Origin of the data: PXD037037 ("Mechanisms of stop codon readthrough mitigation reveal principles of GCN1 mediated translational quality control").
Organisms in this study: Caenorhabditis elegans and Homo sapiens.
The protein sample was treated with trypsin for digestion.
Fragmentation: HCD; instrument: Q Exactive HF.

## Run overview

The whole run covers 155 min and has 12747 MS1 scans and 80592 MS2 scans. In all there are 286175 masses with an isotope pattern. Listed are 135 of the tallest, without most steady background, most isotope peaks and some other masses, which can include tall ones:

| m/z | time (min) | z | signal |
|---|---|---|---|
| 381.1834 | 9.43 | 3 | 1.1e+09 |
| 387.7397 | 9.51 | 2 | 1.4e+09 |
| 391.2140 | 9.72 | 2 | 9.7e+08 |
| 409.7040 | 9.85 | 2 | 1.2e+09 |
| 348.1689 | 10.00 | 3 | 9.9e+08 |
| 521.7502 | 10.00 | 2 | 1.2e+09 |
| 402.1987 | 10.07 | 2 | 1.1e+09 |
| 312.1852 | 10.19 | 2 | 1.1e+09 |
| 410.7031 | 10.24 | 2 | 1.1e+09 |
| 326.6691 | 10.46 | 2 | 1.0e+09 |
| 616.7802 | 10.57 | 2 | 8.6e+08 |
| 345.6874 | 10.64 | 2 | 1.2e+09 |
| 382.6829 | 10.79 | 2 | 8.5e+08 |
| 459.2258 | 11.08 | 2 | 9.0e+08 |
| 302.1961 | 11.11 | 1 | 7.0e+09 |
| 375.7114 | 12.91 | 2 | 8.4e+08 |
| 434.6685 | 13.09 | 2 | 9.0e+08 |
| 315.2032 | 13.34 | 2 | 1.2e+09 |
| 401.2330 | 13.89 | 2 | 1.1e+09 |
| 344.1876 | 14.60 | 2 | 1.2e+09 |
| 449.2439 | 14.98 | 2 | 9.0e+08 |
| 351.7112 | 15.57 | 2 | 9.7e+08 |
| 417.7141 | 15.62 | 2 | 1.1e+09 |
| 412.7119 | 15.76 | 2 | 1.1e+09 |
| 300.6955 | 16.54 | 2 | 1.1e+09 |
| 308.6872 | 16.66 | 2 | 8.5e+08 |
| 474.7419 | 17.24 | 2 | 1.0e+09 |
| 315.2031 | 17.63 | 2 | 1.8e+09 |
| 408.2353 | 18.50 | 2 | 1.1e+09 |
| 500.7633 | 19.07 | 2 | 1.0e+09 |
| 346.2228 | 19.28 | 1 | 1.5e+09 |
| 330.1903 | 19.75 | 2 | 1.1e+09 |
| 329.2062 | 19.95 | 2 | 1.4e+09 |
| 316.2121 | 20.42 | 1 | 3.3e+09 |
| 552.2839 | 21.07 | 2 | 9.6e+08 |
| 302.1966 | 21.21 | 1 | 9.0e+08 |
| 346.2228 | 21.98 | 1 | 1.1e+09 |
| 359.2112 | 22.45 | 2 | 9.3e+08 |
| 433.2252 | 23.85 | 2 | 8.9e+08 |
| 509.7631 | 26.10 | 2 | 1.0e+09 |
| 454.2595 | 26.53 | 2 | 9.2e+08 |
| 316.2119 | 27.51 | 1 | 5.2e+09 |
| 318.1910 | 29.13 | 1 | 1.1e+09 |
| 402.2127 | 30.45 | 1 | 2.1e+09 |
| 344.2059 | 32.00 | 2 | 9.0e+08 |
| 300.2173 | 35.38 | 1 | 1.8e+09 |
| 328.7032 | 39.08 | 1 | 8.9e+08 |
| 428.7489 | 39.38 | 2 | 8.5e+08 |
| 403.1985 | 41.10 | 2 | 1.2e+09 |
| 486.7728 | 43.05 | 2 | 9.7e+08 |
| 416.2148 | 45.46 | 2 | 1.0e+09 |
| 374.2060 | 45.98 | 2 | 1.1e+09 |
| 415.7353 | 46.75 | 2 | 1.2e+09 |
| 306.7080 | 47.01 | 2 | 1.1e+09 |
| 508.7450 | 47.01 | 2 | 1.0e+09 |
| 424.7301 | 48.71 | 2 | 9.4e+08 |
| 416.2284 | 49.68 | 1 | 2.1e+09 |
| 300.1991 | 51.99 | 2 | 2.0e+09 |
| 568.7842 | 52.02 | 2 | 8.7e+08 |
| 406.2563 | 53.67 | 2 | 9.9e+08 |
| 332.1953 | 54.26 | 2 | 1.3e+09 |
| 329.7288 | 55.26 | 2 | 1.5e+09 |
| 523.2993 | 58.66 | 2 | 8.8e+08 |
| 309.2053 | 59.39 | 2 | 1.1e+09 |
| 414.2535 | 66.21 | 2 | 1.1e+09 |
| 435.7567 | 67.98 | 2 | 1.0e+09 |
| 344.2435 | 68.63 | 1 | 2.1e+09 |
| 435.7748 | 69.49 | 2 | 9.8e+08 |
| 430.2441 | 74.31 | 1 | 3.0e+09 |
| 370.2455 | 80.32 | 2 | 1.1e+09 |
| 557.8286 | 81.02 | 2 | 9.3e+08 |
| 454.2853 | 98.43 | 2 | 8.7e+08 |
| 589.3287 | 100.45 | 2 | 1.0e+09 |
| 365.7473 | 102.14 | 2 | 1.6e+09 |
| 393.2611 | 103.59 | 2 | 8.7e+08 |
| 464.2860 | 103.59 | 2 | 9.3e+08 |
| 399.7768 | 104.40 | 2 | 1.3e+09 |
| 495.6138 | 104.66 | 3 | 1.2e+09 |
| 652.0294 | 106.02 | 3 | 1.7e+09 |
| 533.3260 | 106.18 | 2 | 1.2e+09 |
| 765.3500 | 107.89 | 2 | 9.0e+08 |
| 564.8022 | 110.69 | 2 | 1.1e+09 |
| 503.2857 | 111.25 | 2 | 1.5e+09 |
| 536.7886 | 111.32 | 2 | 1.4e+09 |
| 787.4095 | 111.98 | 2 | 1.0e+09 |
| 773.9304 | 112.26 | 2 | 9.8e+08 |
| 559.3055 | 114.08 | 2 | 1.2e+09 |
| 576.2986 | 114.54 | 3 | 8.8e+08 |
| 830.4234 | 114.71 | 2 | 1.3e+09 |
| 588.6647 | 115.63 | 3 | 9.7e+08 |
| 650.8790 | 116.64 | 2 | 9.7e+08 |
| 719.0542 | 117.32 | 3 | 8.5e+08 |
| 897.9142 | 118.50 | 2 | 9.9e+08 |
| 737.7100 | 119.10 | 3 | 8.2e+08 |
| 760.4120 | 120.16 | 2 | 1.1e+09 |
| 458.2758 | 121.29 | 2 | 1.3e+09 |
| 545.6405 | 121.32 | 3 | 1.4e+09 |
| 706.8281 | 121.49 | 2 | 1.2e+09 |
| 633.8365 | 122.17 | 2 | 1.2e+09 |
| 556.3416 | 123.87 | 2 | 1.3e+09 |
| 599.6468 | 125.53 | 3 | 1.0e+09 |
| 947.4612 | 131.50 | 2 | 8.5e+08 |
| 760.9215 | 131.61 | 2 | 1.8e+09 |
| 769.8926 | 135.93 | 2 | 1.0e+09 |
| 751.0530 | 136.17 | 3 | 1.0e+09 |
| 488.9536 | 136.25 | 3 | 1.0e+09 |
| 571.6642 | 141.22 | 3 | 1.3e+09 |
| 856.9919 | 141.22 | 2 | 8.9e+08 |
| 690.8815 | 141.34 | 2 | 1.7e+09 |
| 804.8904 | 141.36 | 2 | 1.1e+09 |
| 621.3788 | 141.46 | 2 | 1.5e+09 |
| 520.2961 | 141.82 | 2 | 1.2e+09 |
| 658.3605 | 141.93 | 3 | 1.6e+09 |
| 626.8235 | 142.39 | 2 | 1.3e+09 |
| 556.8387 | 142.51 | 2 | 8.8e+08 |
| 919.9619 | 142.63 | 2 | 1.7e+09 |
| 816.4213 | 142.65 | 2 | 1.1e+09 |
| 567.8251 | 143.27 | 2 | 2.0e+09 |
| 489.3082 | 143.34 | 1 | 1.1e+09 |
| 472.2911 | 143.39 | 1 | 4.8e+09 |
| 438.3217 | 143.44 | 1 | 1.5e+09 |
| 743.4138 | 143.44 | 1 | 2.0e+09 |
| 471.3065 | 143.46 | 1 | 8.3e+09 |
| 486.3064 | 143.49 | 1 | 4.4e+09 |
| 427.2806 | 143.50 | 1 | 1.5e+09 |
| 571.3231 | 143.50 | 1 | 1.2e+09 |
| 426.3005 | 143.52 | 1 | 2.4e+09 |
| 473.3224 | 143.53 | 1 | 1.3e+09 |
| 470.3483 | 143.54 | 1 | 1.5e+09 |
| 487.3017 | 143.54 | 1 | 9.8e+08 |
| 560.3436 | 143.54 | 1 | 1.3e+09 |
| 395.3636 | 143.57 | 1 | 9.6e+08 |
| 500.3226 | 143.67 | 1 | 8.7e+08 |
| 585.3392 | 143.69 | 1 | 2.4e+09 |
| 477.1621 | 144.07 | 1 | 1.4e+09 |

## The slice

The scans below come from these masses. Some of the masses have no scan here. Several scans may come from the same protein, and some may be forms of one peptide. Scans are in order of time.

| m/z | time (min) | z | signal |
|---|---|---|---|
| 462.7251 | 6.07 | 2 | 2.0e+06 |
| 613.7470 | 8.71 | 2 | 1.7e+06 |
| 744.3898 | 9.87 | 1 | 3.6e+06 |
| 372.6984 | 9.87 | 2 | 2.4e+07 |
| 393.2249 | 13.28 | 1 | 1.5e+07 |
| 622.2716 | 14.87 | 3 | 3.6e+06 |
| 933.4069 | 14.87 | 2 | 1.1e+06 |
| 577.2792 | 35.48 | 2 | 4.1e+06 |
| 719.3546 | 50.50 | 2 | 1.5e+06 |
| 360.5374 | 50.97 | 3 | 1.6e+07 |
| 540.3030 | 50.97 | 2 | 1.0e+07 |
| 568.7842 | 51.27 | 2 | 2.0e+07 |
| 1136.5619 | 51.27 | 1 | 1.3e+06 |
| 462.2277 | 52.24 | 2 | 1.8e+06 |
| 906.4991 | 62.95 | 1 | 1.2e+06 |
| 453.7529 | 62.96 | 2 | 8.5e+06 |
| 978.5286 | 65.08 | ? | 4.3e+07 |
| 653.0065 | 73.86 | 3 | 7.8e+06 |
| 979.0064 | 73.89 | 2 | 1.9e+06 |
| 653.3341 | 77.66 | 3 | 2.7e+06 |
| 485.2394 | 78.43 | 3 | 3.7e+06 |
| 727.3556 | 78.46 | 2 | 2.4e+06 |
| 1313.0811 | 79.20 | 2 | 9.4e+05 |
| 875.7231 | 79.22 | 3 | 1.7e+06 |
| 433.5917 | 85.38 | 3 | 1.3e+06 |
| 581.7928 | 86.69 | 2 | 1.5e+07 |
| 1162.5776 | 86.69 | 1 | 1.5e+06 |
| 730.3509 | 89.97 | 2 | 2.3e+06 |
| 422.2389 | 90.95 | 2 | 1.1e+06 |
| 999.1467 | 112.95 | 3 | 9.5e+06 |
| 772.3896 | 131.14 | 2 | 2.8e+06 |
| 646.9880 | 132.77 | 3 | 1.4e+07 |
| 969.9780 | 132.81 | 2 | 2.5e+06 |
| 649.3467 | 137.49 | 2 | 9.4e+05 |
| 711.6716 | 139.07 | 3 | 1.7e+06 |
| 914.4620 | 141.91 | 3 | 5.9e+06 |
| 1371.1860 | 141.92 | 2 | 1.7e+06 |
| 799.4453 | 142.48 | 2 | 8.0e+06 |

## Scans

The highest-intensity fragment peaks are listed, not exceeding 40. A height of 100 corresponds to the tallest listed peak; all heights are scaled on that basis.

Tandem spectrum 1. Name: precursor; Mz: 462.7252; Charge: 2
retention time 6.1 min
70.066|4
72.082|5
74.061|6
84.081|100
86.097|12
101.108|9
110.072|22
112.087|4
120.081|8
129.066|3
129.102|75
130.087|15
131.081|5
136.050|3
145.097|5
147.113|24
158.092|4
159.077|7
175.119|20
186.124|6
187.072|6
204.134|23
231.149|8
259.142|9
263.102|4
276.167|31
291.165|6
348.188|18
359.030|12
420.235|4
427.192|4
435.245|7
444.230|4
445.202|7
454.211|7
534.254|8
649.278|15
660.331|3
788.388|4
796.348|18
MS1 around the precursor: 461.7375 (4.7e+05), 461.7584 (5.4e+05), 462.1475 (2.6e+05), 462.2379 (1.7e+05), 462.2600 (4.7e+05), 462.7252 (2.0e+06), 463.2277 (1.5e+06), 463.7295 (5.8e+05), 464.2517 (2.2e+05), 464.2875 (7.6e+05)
Marked peaks:
| m/z | ion |
|---|---|
| 147.11 | y1 |
| 204.13 | y2 |
| 291.17 | y3 |
| 348.19 | y4 |
| 534.25 | y6 |
| 649.28 | y7 |
| 796.35 | y8 |
| 129.10 | y1-H2O |
| 130.09 | y1-NH3 |
| 186.12 | y2-H2O |
| 259.14 | b2-NH3 |
| 101.11 | a1 |
| 454.21 | p-NH3^2 |
| 84.08 | imm. K-NH3 |
| 120.08 | imm. F |
Candidate sequences:
* KFDADGSGK 0.99

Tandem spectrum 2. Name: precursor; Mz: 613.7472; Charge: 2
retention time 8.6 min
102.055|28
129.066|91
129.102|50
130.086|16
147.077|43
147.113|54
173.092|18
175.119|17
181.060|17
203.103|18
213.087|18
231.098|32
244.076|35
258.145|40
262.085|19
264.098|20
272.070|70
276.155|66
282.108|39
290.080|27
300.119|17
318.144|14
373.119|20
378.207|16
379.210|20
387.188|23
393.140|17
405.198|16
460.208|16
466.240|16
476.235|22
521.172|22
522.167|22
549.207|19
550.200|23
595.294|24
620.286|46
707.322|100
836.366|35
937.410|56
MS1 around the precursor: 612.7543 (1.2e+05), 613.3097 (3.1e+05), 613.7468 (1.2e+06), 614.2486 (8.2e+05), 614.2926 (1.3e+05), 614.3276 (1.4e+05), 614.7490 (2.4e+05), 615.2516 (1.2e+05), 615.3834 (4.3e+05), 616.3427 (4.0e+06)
Marked peaks:
| m/z | ion |
|---|---|
| 147.11 | y1 |
| 276.16 | y2 |
| 405.20 | y3 |
| 476.24 | y4 |
| 620.29 | y6 |
| 707.32 | y7 |
| 836.37 | y8 |
| 937.41 | y9 |
| 290.08 | b2 |
| 129.10 | y1-H2O |
| 130.09 | y1-NH3 |
| 258.15 | y2-H2O |
| 387.19 | y3-H2O |
| 460.21 | y9-H2O^2 |
| 272.07 | b2-H2O |
| 373.12 | b3-H2O |
| 102.06 | a1 |
| 262.09 | a2 |
| 203.10 | int TE-CO |
| 213.09 | int TE-H2O |
| 231.10 | int TE |
Candidate sequences:
* EC(cam)TESGSAEEK 0.99

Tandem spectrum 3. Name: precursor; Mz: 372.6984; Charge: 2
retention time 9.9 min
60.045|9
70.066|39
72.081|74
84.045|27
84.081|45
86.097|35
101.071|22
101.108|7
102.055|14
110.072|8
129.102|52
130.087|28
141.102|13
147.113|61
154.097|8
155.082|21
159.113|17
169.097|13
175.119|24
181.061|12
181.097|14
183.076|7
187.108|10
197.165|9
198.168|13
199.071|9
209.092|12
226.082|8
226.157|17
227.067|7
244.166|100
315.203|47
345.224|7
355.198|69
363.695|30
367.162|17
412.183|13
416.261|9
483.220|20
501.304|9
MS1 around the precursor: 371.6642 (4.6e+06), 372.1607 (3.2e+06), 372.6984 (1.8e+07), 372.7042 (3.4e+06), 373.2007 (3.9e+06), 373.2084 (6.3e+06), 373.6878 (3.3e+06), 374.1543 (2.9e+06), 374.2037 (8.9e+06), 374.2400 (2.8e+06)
Marked peaks:
| m/z | ion |
|---|---|
| 147.11 | y1 |
| 244.17 | y2 |
| 315.20 | y3 |
| 501.30 | y5 |
| 129.10 | y1-H2O |
| 130.09 | y1-NH3 |
| 226.16 | y2-H2O |
| 226.08 | b2-H2O |
| 227.07 | b2-NH3 |
| 412.18 | b4-H2O |
| 483.22 | b5-H2O |
| 101.07 | a1 |
| 363.70 | p-H2O^2 |
| 141.10 | int AP-CO |
| 159.11 | int SV-CO |
| 169.10 | int AP |
| 187.11 | int SV |
| 355.20 | int SVAP |
| 60.05 | imm. S |
| 70.07 | imm. P |
| 72.08 | imm. V |
| 84.05 | imm. Q-NH3 |
| 84.08 | imm. K-NH3 |
| 101.11 | imm. K |
Candidate sequences:
* QDSVAPK 0.98

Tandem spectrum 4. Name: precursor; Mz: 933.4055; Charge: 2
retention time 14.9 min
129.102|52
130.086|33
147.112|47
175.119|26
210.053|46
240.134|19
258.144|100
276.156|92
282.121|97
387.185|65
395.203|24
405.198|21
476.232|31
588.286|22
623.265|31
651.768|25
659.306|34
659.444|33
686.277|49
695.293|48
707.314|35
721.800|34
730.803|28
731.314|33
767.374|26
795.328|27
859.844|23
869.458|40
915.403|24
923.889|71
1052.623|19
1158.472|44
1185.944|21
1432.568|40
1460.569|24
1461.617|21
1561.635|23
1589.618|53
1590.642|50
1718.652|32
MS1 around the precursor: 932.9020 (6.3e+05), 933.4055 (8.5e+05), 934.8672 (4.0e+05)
Marked peaks:
| m/z | ion |
|---|---|
| 147.11 | y1 |
| 276.16 | y2 |
| 405.20 | y3 |
| 476.23 | y4 |
| 707.31 | y7 |
| 282.12 | b3 |
| 395.20 | b4 |
| 767.37 | b7 |
| 129.10 | y1-H2O |
| 130.09 | y1-NH3 |
| 258.14 | y2-H2O |
| 387.19 | y3-H2O |
| 686.28 | b13-NH3^2 |
| 721.80 | b14-NH3^2 |
| 923.89 | p-NH3^2 |
Candidate sequences:
* SGHISREC(cam)TESGSAEEK at M+2 0.90

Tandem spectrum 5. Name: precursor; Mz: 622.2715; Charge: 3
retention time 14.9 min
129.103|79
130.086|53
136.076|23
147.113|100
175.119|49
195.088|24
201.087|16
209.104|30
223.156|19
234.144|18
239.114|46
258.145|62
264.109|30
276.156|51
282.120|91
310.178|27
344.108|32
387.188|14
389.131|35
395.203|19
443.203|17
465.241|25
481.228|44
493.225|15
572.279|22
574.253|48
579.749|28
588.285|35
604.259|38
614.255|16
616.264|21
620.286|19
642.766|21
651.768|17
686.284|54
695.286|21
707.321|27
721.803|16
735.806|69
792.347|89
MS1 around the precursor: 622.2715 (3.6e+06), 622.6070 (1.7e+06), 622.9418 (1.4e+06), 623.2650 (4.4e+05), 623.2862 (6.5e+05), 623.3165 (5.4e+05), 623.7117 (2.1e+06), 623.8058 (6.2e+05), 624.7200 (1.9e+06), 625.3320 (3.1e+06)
Marked peaks: none
Candidate sequences: no confident match

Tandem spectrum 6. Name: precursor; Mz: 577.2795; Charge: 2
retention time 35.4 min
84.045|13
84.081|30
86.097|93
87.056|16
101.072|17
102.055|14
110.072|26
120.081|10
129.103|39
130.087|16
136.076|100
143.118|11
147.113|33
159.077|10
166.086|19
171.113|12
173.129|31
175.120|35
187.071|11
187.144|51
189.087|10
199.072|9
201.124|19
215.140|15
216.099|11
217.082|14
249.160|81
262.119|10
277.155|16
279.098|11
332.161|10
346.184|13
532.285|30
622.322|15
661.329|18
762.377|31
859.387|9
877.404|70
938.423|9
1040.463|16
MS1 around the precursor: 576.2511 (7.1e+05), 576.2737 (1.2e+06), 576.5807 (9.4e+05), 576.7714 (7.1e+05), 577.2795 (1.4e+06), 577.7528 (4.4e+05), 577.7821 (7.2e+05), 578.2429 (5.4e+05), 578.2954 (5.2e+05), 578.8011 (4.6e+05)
Marked peaks:
| m/z | ion |
|---|---|
| 175.12 | y1 |
| 532.29 | y5 |
| 661.33 | y6 |
| 762.38 | y7 |
| 877.40 | y8 |
| 1040.46 | y9 |
| 277.16 | b2 |
| 859.39 | y8-H2O |
| 249.16 | a2 |
| 189.09 | int DT-CO |
| 199.07 | int DT-H2O |
| 217.08 | int DT |
| 279.10 | int YD |
| 84.05 | imm. E-H2O |
| 86.10 | imm. L/I |
| 87.06 | imm. N |
| 102.06 | imm. E |
| 136.08 | imm. Y |
Candidate sequences:
* LYDTESGNVR 0.99

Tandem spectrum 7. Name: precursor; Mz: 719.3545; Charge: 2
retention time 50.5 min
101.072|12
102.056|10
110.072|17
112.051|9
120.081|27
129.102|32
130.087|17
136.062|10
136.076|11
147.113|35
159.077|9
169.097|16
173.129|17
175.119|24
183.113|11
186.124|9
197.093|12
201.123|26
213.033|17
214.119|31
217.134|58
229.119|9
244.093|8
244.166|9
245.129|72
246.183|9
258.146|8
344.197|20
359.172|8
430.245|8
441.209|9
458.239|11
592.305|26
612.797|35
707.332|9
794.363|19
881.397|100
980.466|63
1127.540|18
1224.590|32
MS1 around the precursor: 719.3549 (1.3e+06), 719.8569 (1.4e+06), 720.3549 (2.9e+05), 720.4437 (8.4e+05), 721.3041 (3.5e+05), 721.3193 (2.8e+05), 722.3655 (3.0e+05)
Marked peaks:
| m/z | ion |
|---|---|
| 175.12 | y1 |
| 592.31 | y5 |
| 707.33 | y6 |
| 794.36 | y7 |
| 881.40 | y8 |
| 980.47 | y9 |
| 1127.54 | y10 |
| 1224.59 | y11 |
| 612.80 | y11^2 |
| 214.12 | b2 |
| 458.24 | b4 |
| 245.13 | y2-NH3 |
| 430.25 | y3-H2O |
| 197.09 | b2-NH3 |
| 186.12 | a2 |
| 344.20 | int PFV |
| 359.17 | int NPF |
| 120.08 | imm. F |
Candidate sequences:
* VNPFVSSDSGK(cm)SR 0.70

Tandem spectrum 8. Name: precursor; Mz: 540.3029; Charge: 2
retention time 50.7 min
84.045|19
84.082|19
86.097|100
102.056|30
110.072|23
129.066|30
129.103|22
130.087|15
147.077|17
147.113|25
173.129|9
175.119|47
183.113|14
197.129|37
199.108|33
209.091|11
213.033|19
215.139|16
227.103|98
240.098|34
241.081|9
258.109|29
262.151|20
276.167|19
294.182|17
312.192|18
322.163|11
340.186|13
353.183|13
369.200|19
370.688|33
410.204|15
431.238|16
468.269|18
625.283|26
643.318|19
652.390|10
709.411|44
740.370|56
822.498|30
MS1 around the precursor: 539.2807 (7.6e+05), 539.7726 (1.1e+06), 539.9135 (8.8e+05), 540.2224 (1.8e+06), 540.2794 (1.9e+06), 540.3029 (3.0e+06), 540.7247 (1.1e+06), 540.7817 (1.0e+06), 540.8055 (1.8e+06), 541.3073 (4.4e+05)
Marked peaks:
| m/z | ion |
|---|---|
| 175.12 | y1 |
| 369.20 | y3 |
| 468.27 | y4 |
| 652.39 | y6 |
| 709.41 | y7 |
| 822.50 | y8 |
| 258.11 | b2 |
| 240.10 | b2-H2O |
| 241.08 | b2-NH3 |
| 353.18 | b3-H2O |
| 410.20 | b4-H2O |
| 102.06 | a1 |
| 84.05 | imm. E-H2O |
| 86.10 | imm. L/I |
| 110.07 | imm. H |
Candidate sequences:
* EQLGLAVGHR 0.99

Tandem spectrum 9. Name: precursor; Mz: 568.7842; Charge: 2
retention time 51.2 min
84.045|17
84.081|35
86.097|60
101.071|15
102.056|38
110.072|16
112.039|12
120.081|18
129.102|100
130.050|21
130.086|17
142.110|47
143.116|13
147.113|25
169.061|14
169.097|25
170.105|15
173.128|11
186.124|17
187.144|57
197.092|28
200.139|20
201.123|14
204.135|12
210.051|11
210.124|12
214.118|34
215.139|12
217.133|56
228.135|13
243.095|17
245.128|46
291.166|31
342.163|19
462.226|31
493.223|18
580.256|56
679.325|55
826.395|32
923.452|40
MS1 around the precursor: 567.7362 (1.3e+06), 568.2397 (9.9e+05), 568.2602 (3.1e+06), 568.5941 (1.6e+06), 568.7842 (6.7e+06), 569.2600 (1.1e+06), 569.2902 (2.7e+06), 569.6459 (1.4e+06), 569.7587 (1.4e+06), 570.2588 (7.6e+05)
Marked peaks:
| m/z | ion |
|---|---|
| 147.11 | y1 |
| 204.14 | y2 |
| 291.17 | y3 |
| 493.22 | y5 |
| 580.26 | y6 |
| 679.33 | y7 |
| 826.40 | y8 |
| 923.45 | y9 |
| 462.23 | y9^2 |
| 214.12 | b2 |
| 129.10 | y1-H2O |
| 130.09 | y1-NH3 |
| 197.09 | b2-NH3 |
| 186.12 | a2 |
| 84.08 | imm. K-NH3 |
| 120.08 | imm. F |
Candidate sequences:
* VNPFVSSDSGK 0.99

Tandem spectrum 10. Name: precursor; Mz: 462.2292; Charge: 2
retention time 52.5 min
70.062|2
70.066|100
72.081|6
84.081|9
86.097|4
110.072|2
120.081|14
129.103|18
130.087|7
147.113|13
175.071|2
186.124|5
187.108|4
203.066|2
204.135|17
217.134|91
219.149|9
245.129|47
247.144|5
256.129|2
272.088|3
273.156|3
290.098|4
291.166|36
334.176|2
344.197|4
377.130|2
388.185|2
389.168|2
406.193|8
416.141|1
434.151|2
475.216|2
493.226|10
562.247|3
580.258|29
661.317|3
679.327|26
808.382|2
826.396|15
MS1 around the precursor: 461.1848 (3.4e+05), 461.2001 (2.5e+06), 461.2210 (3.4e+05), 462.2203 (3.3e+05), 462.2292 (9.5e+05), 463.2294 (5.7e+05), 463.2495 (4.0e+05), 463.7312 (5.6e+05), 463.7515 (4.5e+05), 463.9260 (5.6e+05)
Relative to scan 9, the neutral mass is about 213.11 Da lighter. Shared peaks include scan 9's y1, y2, y3, y5, y6, y7 and y8.
Marked peaks:
| m/z | ion |
|---|---|
| 147.11 | y1 |
| 204.14 | y2 |
| 291.17 | y3 |
| 406.19 | y4 |
| 493.23 | y5 |
| 580.26 | y6 |
| 679.33 | y7 |
| 826.40 | y8 |
| 245.13 | b2 |
| 344.20 | b3 |
| 129.10 | y1-H2O |
| 130.09 | y1-NH3 |
| 186.12 | y2-H2O |
| 187.11 | y2-NH3 |
| 273.16 | y3-H2O |
| 388.19 | y4-H2O |
| 389.17 | y4-NH3 |
| 475.22 | y5-H2O |
| 562.25 | y6-H2O |
| 661.32 | y7-H2O |
| 808.38 | y8-H2O |
| 217.13 | a2 |
| 175.07 | int SS |
| 203.07 | int SD |
| 219.15 | int FV-CO |
| 247.14 | int FV |
| 272.09 | int SSD-H2O |
| 290.10 | int SSD |
| 334.18 | int FVS |
| 377.13 | int SSDS |
| 70.07 | imm. P |
| 72.08 | imm. V |
| 84.08 | imm. K-NH3 |
| 120.08 | imm. F |
Candidate sequences:
* PFVSSDSGK 0.99

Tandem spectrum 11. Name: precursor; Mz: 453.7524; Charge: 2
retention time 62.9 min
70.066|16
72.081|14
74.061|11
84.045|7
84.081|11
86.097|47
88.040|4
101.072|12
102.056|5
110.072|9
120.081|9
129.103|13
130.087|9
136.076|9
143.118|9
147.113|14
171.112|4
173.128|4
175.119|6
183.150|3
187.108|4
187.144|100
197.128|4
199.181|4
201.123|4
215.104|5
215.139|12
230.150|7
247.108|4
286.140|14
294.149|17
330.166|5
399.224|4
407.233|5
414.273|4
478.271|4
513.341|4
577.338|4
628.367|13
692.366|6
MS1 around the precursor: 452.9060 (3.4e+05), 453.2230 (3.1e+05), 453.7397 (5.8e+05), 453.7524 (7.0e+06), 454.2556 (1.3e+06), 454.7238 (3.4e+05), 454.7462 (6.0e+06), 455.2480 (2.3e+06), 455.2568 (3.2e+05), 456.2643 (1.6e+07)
Marked peaks:
| m/z | ion |
|---|---|
| 147.11 | y1 |
| 294.15 | y2 |
| 407.23 | y3 |
| 478.27 | y4 |
| 577.34 | y5 |
| 692.37 | y6 |
| 215.14 | b2 |
| 330.17 | b3 |
| 129.10 | y1-H2O |
| 130.09 | y1-NH3 |
| 230.15 | y2-CH4SO |
| 414.27 | y4-CH4SO |
| 513.34 | y5-CH4SO |
| 628.37 | y6-CH4SO |
| 197.13 | b2-H2O |
| 74.06 | a1 |
| 187.14 | a2 |
| 143.12 | int VA-CO |
| 171.11 | int VA |
| 187.11 | int DV-CO |
| 215.10 | int DV |
| 286.14 | int DVA |
| 399.22 | int LDVA |
| 72.08 | imm. V |
| 84.08 | imm. K-NH3 |
| 86.10 | imm. L/I |
| 88.04 | imm. D |
Candidate sequences:
* TLDVAIM(ox)K 0.99

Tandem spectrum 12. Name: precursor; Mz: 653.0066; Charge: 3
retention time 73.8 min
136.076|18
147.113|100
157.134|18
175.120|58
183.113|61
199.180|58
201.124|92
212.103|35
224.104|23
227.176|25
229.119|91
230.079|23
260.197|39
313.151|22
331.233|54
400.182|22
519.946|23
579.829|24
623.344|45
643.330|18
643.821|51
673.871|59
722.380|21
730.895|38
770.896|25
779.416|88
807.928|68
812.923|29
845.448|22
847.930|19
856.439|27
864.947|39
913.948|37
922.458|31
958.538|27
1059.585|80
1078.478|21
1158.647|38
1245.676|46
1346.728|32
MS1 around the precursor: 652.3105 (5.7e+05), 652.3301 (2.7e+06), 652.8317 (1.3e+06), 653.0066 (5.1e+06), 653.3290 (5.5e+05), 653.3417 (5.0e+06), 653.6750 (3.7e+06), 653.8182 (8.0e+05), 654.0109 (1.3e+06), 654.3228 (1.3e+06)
Marked peaks:
| m/z | ion |
|---|---|
| 147.11 | y1 |
| 260.20 | y2 |
| 331.23 | y3 |
| 845.45 | y7 |
| 958.54 | y8 |
| 1059.59 | y9 |
| 1158.65 | y10 |
| 579.83 | y10^2 |
| 1245.68 | y11 |
| 623.34 | y11^2 |
| 1346.73 | y12 |
| 673.87 | y12^2 |
| 730.90 | y13^2 |
| 779.42 | y14^2 |
| 807.93 | y15^2 |
| 864.95 | y16^2 |
| 922.46 | y17^2 |
| 229.12 | b2 |
| 400.18 | b4 |
| 722.38 | y13-NH3^2 |
| 770.90 | y14-NH3^2 |
| 856.44 | y16-NH3^2 |
| 913.95 | y17-NH3^2 |
| 201.12 | a2 |
| 212.10 | int PN |
| 230.08 | int DN |
| 313.15 | int PNT |
Candidate sequences:
* LDNGPNTSVTLNREDALK 0.99

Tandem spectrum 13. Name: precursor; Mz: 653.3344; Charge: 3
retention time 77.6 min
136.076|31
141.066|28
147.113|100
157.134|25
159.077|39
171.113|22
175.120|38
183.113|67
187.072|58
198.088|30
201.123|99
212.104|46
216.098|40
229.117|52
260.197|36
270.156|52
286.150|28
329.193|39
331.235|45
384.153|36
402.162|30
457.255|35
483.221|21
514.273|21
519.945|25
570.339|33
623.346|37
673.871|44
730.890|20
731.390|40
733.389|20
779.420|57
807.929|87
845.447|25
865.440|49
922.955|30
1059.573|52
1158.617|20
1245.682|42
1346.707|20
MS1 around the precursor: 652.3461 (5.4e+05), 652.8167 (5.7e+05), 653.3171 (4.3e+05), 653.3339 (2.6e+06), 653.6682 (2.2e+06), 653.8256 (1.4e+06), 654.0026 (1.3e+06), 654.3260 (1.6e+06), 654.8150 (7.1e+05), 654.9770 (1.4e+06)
Compared with scan 12, this peptide measures about 0.98 Da heavier. Shared peaks include that scan's y7, y9, y11, y11^2, y12^2, y13^2, y14^2 and y15^2. Moved by the same mass, divided by the ion's charge: that scan's y16^2 to 865.44, y17^2 to 922.96.
Marked peaks:
| m/z | ion |
|---|---|
| 147.11 | y1 |
| 260.20 | y2 |
| 331.24 | y3 |
| 845.45 | y7 |
| 1059.57 | y9 |
| 1245.68 | y11 |
| 623.35 | y11^2 |
| 673.87 | y12^2 |
| 730.89 | y13^2 |
| 779.42 | y14^2 |
| 807.93 | y15^2 |
| 865.44 | y16^2 |
| 922.96 | y17^2 |
| 229.12 | b2 |
| 201.12 | a2 |
| 159.08 | int DA-CO |
| 187.07 | int DA |
| 198.09 | int NT-H2O |
| 212.10 | int PN |
| 216.10 | int NT |
| 286.15 | int RE |
| 384.15 | int N(deam)GPN |
Candidate sequences:
* LDN(deam)GPNTSVTLNREDALK 0.99

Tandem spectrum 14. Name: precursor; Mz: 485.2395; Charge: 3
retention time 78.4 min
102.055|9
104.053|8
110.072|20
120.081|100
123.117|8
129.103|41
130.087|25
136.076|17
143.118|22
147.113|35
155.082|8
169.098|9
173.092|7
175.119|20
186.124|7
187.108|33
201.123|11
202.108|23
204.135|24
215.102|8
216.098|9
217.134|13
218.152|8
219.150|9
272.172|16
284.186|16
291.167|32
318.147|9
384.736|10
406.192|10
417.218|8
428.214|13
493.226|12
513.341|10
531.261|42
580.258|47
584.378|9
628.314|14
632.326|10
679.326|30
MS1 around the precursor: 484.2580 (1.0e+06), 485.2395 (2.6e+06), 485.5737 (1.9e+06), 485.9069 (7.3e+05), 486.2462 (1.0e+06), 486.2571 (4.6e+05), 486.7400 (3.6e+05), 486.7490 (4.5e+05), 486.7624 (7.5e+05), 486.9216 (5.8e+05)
Compared with scan 9, the neutral mass is about 317.14 Da heavier. Recurring here: that scan's y1, y2, y3, y5, y6 and y7. Moved by the same mass: that scan's b2 to 531.26 (b4 here).
Marked peaks:
| m/z | ion |
|---|---|
| 147.11 | y1 |
| 204.14 | y2 |
| 291.17 | y3 |
| 406.19 | y4 |
| 493.23 | y5 |
| 580.26 | y6 |
| 679.33 | y7 |
| 318.15 | b2 |
| 417.22 | b3 |
| 531.26 | b4 |
| 628.31 | b5 |
| 129.10 | y1-H2O |
| 130.09 | y1-NH3 |
| 186.12 | y2-H2O |
| 187.11 | y2-NH3 |
| 104.05 | imm. M |
| 120.08 | imm. F |
Candidate sequences:
* (ac)-M(ox)KVNPFVSSDSGK 0.99

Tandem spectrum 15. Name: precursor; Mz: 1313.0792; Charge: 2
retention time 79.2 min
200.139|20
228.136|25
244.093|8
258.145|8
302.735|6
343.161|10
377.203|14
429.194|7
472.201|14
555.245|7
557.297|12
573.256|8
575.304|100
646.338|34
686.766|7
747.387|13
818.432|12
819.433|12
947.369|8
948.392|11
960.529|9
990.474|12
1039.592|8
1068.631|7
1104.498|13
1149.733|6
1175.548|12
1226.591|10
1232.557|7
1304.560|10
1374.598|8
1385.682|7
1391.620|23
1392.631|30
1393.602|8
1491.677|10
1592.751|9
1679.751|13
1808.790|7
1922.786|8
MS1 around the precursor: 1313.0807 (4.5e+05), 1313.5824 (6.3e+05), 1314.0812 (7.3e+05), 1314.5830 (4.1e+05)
Marked peaks:
| m/z | ion |
|---|---|
| 377.20 | y3 |
| 575.30 | y5 |
| 646.34 | y6 |
| 747.39 | y7 |
| 818.43 | y8 |
| 990.47 | y10 |
| 1104.50 | y11 |
| 1175.55 | y12 |
| 1391.62 | y14 |
| 228.14 | b2 |
| 343.16 | b3 |
| 472.20 | b4 |
| 573.26 | b5 |
| 947.37 | b8 |
| 258.15 | y2-H2O |
| 557.30 | y5-H2O |
| 1374.60 | y14-NH3 |
| 555.25 | b5-H2O |
| 200.14 | a2 |
| 1304.56 | p-NH3^2 |
| 244.09 | int NE |
| 429.19 | int PTTE |
| 819.43 | y8 13C |
| 1392.63 | y14 13C |
Candidate sequences:
* NLDETMNESTVSEANGDATAPTTEK 0.99

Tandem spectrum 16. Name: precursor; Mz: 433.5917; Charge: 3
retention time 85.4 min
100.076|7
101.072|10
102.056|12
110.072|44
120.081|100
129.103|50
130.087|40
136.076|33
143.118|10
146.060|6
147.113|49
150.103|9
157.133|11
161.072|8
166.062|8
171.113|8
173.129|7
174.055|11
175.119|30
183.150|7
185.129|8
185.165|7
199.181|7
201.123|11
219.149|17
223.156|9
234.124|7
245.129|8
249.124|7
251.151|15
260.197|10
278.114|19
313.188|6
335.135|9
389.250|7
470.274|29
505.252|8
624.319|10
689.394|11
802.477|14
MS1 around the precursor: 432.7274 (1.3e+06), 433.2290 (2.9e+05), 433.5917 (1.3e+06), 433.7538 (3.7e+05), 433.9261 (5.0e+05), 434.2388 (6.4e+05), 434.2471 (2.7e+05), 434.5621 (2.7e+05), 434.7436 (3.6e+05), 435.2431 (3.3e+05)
Marked peaks:
| m/z | ion |
|---|---|
| 175.12 | y1 |
| 389.25 | y3 |
| 689.39 | y5 |
| 802.48 | y6 |
| 470.27 | y7^2 |
| 219.15 | a2 |
| 110.07 | imm. H |
| 120.08 | imm. F |
Candidate sequences:
* FVIHIDK(cam)ITR 0.70

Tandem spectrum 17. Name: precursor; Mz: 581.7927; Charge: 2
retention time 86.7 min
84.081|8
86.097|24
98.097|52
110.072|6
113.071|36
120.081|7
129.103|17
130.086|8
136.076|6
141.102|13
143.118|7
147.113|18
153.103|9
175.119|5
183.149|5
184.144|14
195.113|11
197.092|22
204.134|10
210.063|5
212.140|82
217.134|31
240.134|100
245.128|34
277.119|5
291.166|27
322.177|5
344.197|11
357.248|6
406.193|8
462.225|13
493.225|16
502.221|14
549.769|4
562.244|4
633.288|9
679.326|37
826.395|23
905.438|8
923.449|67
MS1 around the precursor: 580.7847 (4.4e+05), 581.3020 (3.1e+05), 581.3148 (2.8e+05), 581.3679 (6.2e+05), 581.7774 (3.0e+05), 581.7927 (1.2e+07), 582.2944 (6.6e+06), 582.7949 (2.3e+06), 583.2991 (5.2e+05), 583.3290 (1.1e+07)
Against scan 9, the neutral mass is about 26.02 Da heavier. Recurring here: that scan's y1, y2, y3, y5, y7, y8, y9 and y9^2. Moved by the same mass: that scan's b2 to 240.13.
Marked peaks:
| m/z | ion |
|---|---|
| 147.11 | y1 |
| 204.13 | y2 |
| 291.17 | y3 |
| 406.19 | y4 |
| 493.23 | y5 |
| 679.33 | y7 |
| 826.40 | y8 |
| 923.45 | y9 |
| 462.23 | y9^2 |
| 240.13 | b2 |
| 129.10 | y1-H2O |
| 130.09 | y1-NH3 |
| 562.24 | y6-H2O |
| 905.44 | y9-H2O |
| 98.10 | a1 |
| 212.14 | a2 |
| 217.13 | int PF-CO |
| 245.13 | int PF |
| 344.20 | int PFV |
| 633.29 | int PFVSSD |
| 84.08 | imm. K-NH3 |
| 120.08 | imm. F |
Candidate sequences:
* (+26)-VNPFVSSDSGK 0.85

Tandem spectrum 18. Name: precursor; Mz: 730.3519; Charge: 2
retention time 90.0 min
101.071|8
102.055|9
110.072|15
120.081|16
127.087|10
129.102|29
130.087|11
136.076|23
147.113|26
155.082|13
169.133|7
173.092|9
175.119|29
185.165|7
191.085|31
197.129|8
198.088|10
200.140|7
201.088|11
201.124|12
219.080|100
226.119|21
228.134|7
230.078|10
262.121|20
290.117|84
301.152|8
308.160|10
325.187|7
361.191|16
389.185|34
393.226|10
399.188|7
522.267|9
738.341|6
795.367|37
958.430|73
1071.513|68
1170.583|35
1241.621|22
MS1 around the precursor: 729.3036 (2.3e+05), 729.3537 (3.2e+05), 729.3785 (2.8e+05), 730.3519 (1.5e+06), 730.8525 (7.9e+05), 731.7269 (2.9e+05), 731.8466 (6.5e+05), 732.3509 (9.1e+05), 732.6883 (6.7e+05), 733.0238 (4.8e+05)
Marked peaks:
| m/z | ion |
|---|---|
| 175.12 | y1 |
| 393.23 | y3 |
| 522.27 | y4 |
| 738.34 | y6 |
| 795.37 | y7 |
| 958.43 | y8 |
| 1071.51 | y9 |
| 1170.58 | y10 |
| 1241.62 | y11 |
| 219.08 | b2 |
| 290.12 | b3 |
| 389.19 | b4 |
| 155.08 | b2-CH4SO |
| 226.12 | b3-CH4SO |
| 325.19 | b4-CH4SO |
| 191.09 | a2 |
| 262.12 | a3 |
| 361.19 | a4 |
| 102.06 | imm. E |
| 120.08 | imm. F |
| 136.08 | imm. Y |
Candidate sequences:
* M(ox)AAVIYGSEEFAR 0.99

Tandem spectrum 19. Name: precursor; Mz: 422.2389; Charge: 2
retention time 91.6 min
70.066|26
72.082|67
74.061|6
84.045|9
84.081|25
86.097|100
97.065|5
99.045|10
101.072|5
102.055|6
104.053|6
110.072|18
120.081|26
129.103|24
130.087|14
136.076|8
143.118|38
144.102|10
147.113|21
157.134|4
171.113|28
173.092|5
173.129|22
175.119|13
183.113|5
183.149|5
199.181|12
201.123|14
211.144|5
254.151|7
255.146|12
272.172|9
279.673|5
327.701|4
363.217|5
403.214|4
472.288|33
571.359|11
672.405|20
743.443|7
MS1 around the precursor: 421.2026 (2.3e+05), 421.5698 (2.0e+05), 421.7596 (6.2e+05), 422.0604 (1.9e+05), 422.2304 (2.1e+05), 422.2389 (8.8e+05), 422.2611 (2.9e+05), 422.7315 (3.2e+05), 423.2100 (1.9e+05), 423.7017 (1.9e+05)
Marked peaks: none
Candidate sequences: no reliable match

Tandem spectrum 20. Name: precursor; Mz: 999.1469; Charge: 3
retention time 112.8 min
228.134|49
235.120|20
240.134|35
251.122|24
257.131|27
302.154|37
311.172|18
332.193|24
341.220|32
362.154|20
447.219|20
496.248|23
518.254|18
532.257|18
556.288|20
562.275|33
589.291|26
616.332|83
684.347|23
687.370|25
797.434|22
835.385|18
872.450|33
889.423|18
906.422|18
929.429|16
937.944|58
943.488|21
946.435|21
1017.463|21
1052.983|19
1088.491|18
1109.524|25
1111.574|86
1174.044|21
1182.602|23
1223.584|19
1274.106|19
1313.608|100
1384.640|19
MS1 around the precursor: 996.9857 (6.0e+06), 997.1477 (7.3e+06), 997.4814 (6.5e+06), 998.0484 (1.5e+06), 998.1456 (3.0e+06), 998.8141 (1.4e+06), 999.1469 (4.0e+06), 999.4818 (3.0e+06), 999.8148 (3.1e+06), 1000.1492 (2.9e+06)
Marked peaks:
| m/z | ion |
|---|---|
| 332.19 | y3 |
| 447.22 | y4 |
| 518.25 | y5 |
| 589.29 | y6 |
| 946.44 | y9 |
| 1017.46 | y10 |
| 1088.49 | y11 |
| 1313.61 | y14 |
| 1384.64 | y15 |
| 889.42 | y18^2 |
| 937.94 | y19^2 |
| 1052.98 | y21^2 |
| 1109.52 | y22^2 |
| 1174.04 | y23^2 |
| 1223.58 | y24^2 |
| 1274.11 | y25^2 |
| 302.15 | b3 |
| 251.12 | y5-NH3^2 |
| 929.43 | y19-NH3^2 |
| 532.26 | b5-H2O |
| 235.12 | int PH |
| 562.28 | int PHQQA |
Candidate sequences:
* AVMFTVEITEPHQQAPGAAANQDAADNAK 0.99

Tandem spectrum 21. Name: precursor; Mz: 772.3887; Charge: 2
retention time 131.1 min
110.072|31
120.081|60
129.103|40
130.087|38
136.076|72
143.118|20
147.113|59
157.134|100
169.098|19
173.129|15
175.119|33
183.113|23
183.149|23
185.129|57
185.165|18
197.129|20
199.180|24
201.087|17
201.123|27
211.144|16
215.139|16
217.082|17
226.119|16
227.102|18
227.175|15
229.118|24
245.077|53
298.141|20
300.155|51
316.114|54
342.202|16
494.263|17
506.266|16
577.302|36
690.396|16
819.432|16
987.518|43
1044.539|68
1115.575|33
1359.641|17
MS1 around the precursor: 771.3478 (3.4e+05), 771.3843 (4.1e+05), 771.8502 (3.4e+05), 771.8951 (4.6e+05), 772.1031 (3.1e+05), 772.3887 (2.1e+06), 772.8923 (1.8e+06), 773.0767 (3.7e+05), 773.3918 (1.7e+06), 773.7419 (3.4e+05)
Marked peaks:
| m/z | ion |
|---|---|
| 147.11 | y1 |
| 506.27 | y4 |
| 577.30 | y5 |
| 819.43 | y7 |
| 987.52 | y9 |
| 494.26 | y9^2 |
| 1044.54 | y10 |
| 1115.58 | y11 |
| 1359.64 | y13 |
| 185.13 | b2 |
| 300.16 | b3 |
| 129.10 | y1-H2O |
| 130.09 | y1-NH3 |
| 157.13 | a2 |
| 169.10 | int PA |
| 201.09 | int EA |
| 201.12 | int LD-CO |
| 217.08 | int DE-CO |
| 226.12 | int AGP |
| 229.12 | int LD |
| 245.08 | int DE |
| 298.14 | int PAE |
| 316.11 | int DEA |
Candidate sequences:
* ALDEAGPAEIAEMVK 0.99

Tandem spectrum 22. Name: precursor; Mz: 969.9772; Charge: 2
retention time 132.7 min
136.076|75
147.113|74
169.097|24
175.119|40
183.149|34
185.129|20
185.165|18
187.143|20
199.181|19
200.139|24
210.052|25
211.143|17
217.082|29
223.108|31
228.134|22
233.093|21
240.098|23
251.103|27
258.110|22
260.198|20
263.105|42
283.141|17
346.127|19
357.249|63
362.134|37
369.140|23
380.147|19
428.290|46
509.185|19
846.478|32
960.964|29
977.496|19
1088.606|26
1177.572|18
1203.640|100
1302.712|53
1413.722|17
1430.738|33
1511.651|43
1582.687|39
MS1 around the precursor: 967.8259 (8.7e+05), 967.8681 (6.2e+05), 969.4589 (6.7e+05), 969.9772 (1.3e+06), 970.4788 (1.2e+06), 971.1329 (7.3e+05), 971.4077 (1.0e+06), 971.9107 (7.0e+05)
Marked peaks:
| m/z | ion |
|---|---|
| 147.11 | y1 |
| 260.20 | y2 |
| 357.25 | y3 |
| 428.29 | y4 |
| 846.48 | y7 |
| 1088.61 | y9 |
| 1203.64 | y10 |
| 1302.71 | y11 |
| 1430.74 | y12 |
| 251.10 | b2 |
| 380.15 | b3 |
| 509.19 | b4 |
| 1511.65 | b12 |
| 1582.69 | b13 |
| 1413.72 | y12-NH3 |
| 233.09 | b2-H2O |
| 362.13 | b3-H2O |
| 223.11 | a2 |
| 960.96 | p-H2O^2 |
| 169.10 | int AP |
| 183.15 | int PI-CO |
| 200.14 | int QV-CO |
| 211.14 | int PI |
| 217.08 | int SE |
| 228.13 | int QV |
| 240.10 | int EQ-H2O |
| 258.11 | int EQ |
| 346.13 | int SEE |
| 136.08 | imm. Y |
Candidate sequences:
* YSEEQVDELFRDAPIK 0.99

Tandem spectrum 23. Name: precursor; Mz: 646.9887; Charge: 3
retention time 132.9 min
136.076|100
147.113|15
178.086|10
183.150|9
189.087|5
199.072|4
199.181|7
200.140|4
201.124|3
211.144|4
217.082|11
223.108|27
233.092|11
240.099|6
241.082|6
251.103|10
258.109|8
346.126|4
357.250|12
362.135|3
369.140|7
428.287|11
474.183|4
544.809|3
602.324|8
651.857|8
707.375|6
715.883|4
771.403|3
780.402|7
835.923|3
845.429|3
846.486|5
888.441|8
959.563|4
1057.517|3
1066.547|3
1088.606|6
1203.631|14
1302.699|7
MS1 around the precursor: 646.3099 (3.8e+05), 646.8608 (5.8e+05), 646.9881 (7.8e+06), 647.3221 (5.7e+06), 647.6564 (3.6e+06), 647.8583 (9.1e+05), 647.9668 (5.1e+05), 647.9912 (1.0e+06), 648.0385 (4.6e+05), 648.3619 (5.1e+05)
Same neutral mass as scan 22, in a different charge state and at about the same time. Recurring here: that scan's b2, y1, y3, y4, y7, y9, y10 and y11.
Marked peaks:
| m/z | ion |
|---|---|
| 147.11 | y1 |
| 357.25 | y3 |
| 428.29 | y4 |
| 846.49 | y7 |
| 959.56 | y8 |
| 1088.61 | y9 |
| 544.81 | y9^2 |
| 1203.63 | y10 |
| 602.32 | y10^2 |
| 1302.70 | y11 |
| 651.86 | y11^2 |
| 715.88 | y12^2 |
| 780.40 | y13^2 |
| 888.44 | y15^2 |
| 251.10 | b2 |
| 707.38 | y12-NH3^2 |
| 771.40 | y13-H2O^2 |
| 835.92 | y14-H2O^2 |
| 233.09 | b2-H2O |
| 362.14 | b3-H2O |
| 223.11 | a2 |
| 183.15 | int PI-CO |
| 189.09 | int SE-CO |
| 199.07 | int SE-H2O |
| 211.14 | int PI |
| 217.08 | int SE |
| 240.10 | int EQ-H2O |
| 258.11 | int EQ |
| 346.13 | int SEE |
| 474.18 | int SEEQ |
| 136.08 | imm. Y |
Candidate sequences:
* YSEEQVDELFRDAPIK 0.99

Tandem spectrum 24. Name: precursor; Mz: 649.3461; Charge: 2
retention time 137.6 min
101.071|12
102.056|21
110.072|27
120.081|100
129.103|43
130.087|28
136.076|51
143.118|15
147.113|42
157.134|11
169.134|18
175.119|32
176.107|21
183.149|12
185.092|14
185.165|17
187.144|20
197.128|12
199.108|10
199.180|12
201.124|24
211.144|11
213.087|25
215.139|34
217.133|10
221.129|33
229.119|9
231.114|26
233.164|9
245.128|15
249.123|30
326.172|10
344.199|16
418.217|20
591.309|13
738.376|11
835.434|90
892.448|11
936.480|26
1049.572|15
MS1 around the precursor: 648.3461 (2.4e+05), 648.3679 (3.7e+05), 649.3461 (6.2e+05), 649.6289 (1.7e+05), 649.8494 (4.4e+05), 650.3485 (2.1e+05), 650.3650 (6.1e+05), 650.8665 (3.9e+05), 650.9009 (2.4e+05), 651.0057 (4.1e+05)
Marked peaks:
| m/z | ion |
|---|---|
| 175.12 | y1 |
| 591.31 | y5 |
| 738.38 | y6 |
| 835.43 | y7 |
| 418.22 | y7^2 |
| 936.48 | y8 |
| 1049.57 | y9 |
| 249.12 | b2 |
| 231.11 | b2-H2O |
| 344.20 | b3-H2O |
| 221.13 | a2 |
| 187.14 | int TI-CO |
| 197.13 | int TI-H2O |
| 199.11 | int TP |
| 201.12 | int LS |
| 215.14 | int TI |
| 217.13 | int PF-CO |
| 245.13 | int PF |
| 102.06 | imm. E |
| 120.08 | imm. F |
Candidate sequences:
* FTITPFLSSER 0.99

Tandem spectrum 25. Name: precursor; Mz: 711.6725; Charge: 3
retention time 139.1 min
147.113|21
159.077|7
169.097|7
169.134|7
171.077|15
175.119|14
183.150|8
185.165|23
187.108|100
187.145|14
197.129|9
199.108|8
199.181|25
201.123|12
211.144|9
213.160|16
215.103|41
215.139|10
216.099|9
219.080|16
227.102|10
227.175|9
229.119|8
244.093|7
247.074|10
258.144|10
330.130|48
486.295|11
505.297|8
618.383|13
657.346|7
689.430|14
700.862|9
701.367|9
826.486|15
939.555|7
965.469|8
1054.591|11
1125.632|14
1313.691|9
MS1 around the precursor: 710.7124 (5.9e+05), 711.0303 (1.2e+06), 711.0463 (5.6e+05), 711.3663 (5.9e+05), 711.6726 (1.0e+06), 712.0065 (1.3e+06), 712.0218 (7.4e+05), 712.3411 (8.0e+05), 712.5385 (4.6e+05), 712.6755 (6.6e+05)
Marked peaks:
| m/z | ion |
|---|---|
| 147.11 | y1 |
| 505.30 | y5 |
| 618.38 | y6 |
| 689.43 | y7 |
| 826.49 | y8 |
| 939.56 | y9 |
| 1054.59 | y10 |
| 1125.63 | y11 |
| 1313.69 | y13 |
| 657.35 | y13^2 |
| 700.86 | y14^2 |
| 215.10 | b2 |
| 330.13 | b3 |
| 187.11 | a2 |
| 187.15 | int LT-CO |
| 197.13 | int LT-H2O |
| 201.12 | int DL-CO |
| 215.14 | int LT |
| 216.10 | int NT |
| 219.08 | int DM-CO |
| 229.12 | int DL |
| 247.07 | int DM |
| 258.14 | int SGL |
| 701.37 | y14^2 13C |
Candidate sequences:
* DVDMGNTSGMADLHALTSGLK 0.99

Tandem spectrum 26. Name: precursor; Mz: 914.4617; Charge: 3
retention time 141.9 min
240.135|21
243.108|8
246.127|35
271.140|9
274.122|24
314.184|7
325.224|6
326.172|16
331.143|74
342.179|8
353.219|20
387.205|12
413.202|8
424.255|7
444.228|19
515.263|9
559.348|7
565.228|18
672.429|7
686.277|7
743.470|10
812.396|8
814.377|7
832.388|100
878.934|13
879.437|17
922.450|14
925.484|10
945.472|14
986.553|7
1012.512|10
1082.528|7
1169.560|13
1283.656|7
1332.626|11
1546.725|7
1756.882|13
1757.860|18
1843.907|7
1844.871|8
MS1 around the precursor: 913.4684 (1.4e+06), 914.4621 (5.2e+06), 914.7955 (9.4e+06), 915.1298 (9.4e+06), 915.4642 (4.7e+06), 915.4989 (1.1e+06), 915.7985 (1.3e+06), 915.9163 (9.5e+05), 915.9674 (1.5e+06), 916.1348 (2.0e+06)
Marked peaks:
| m/z | ion |
|---|---|
| 565.23 | y4 |
| 832.39 | y7 |
| 945.47 | y8 |
| 1082.53 | y9 |
| 1169.56 | y10 |
| 1332.63 | y11 |
| 1546.73 | y13 |
| 878.93 | y15^2 |
| 1843.91 | y16 |
| 922.45 | y16^2 |
| 331.14 | b3 |
| 444.23 | b4 |
| 814.38 | y7-H2O |
| 243.11 | int AGN |
| 246.13 | int IC(cam)-CO |
| 271.14 | int GNV |
| 274.12 | int IC(cam) |
| 326.17 | int PID |
| 342.18 | int AGNV |
| 387.21 | int IC(cam)I |
| 413.20 | int SPID |
| 686.28 | int PGIC(cam)EE |
| 879.44 | y15^2 13C |
Candidate sequences:
* GIC(cam)ILAGNVSPIDVYSHIPGIC(cam)EEK 0.90

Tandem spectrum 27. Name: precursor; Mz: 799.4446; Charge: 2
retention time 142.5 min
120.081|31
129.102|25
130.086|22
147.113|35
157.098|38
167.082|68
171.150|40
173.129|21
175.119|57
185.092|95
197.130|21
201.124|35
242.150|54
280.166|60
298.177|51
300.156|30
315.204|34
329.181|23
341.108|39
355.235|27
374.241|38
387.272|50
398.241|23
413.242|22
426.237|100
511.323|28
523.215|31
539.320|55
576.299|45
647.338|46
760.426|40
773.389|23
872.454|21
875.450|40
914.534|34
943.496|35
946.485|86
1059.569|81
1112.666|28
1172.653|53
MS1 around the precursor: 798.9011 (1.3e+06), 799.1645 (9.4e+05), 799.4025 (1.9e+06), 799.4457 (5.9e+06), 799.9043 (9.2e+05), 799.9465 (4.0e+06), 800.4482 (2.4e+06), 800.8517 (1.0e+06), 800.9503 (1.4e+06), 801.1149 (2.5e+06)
Marked peaks:
| m/z | ion |
|---|---|
| 147.11 | y1 |
| 374.24 | y3 |
| 576.30 | y5 |
| 647.34 | y6 |
| 760.43 | y7 |
| 875.45 | y8 |
| 946.49 | y9 |
| 1059.57 | y10 |
| 1172.65 | y11 |
| 185.09 | b2 |
| 298.18 | b3 |
| 426.24 | b4 |
| 539.32 | b5 |
| 129.10 | y1-H2O |
| 130.09 | y1-NH3 |
| 167.08 | b2-H2O |
| 280.17 | b3-H2O |
| 157.10 | a2 |
| 398.24 | a4 |
| 511.32 | a5 |
| 173.13 | int SL-CO |
| 201.12 | int SL |
| 242.15 | int LQ |
| 300.16 | int LAD |
| 329.18 | int SLQ |
| 355.24 | int LQL |
| 413.24 | int LLAD |
Candidate sequences:
* PSLQLLADIASDNLK 0.99

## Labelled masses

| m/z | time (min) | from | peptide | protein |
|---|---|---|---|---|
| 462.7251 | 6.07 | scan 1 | KFDADGSGK | pat-10 |
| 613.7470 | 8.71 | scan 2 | EC(cam)TESGSAEEK | CCHC-type domain-containing protein (Q966I7) |
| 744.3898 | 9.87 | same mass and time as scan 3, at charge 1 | QDSVAPK | lron-7 |
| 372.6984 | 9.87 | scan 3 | QDSVAPK | lron-7 |
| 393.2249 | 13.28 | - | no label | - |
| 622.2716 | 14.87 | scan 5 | no label | - |
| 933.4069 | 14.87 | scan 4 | SGHISREC(cam)TESGSAEEK at M+2 | CCHC-type domain-containing protein (Q966I7) |
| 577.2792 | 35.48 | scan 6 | LYDTESGNVR | abtm-1 |
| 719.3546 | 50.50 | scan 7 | VNPFVSSDSGK(cm)SR (uncertain) | rpl-26, if the peptide is right |
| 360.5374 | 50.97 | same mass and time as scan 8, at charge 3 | EQLGLAVGHR | Y48A6B.3 |
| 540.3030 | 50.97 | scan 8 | EQLGLAVGHR | Y48A6B.3 |
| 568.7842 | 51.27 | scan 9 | VNPFVSSDSGK | rpl-26 |
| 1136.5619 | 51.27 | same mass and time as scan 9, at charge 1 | VNPFVSSDSGK | rpl-26 |
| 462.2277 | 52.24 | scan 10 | PFVSSDSGK | rpl-26 |
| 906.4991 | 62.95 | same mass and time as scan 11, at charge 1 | TLDVAIM(ox)K | lron-7 |
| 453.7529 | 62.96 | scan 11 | TLDVAIM(ox)K | lron-7 |
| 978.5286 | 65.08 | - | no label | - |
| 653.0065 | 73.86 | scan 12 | LDNGPNTSVTLNREDALK | pdha-1 |
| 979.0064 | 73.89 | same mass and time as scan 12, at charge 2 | LDNGPNTSVTLNREDALK | pdha-1 |
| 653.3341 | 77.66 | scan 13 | LDN(deam)GPNTSVTLNREDALK | pdha-1 |
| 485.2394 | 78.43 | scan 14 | (ac)-M(ox)KVNPFVSSDSGK | rpl-26 |
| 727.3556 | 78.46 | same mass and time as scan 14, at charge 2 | (ac)-M(ox)KVNPFVSSDSGK | rpl-26 |
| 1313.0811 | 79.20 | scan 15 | NLDETMNESTVSEANGDATAPTTEK | Y48A6B.3 |
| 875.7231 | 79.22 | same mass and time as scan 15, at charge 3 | NLDETMNESTVSEANGDATAPTTEK | Y48A6B.3 |
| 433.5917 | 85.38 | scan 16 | FVIHIDK(cam)ITR (uncertain) | rpl-26, if the peptide is right |
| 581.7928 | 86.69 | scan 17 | (+26)-VNPFVSSDSGK | rpl-26 |
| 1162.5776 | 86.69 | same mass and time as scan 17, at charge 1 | (+26)-VNPFVSSDSGK | rpl-26 |
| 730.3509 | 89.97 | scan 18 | M(ox)AAVIYGSEEFAR | acox-1.2 |
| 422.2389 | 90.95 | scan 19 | no label | - |
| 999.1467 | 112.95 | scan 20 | AVMFTVEITEPHQQAPGAAANQDAADNAK | sel-9 |
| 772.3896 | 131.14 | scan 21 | ALDEAGPAEIAEMVK | zyg-9 |
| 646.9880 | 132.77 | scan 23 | YSEEQVDELFRDAPIK | mlc-4 |
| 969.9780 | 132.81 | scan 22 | YSEEQVDELFRDAPIK | mlc-4 |
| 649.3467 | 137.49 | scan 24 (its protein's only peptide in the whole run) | FTITPFLSSER | lec-12 (rests on one peptide) |
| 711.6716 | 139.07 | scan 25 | DVDMGNTSGMADLHALTSGLK | acox-1.2 (or a close relative) |
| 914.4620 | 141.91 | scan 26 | GIC(cam)ILAGNVSPIDVYSHIPGIC(cam)EEK | Y48A6B.3 |
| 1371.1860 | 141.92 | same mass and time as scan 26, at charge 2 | GIC(cam)ILAGNVSPIDVYSHIPGIC(cam)EEK | Y48A6B.3 |
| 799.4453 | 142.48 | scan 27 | PSLQLLADIASDNLK | zyg-9 |

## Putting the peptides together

- Scans 2 and 4: 2 peptides of CCHC-type domain-containing protein (CELE_K08D12.3, Q966I7). These scans cover residues 115-131 of its 151 residues.
- Scans 3 and 11: 2 peptides of LRRCT domain-containing protein (lron-7, A0A4V0IJI7). These scans cover residues 215-222 and 530-536 of its 633 residues.
- Scans 8, 15 and 26: 3 peptides of Putative H/ACA ribonucleoprotein complex subunit 2-like protein (Y48A6B.3, Q9XXD4). These scans cover residues 5-29, 86-110 and 121-130 of its 163 residues.
- Scans 9, 10, 14 and 17: 3 peptides of Large ribosomal subunit protein uL24 (rpl-26, Q19869). These scans cover residues 1-13 of its 142 residues. Scans 7 and 16 may belong here too.
- Scans 18 and 25: 2 peptides of Acyl-coenzyme A oxidase acox-1.2 (acox-1.2, O62137). These scans cover residues 28-40 and 369-389 of its 661 residues. 1 of the peptides could also come from a close relative.
- Scans 21 and 27: 2 peptides of Zygote defective protein 9 (zyg-9, G5EEM5). These scans cover residues 498-512 and 523-537 of its 1415 residues.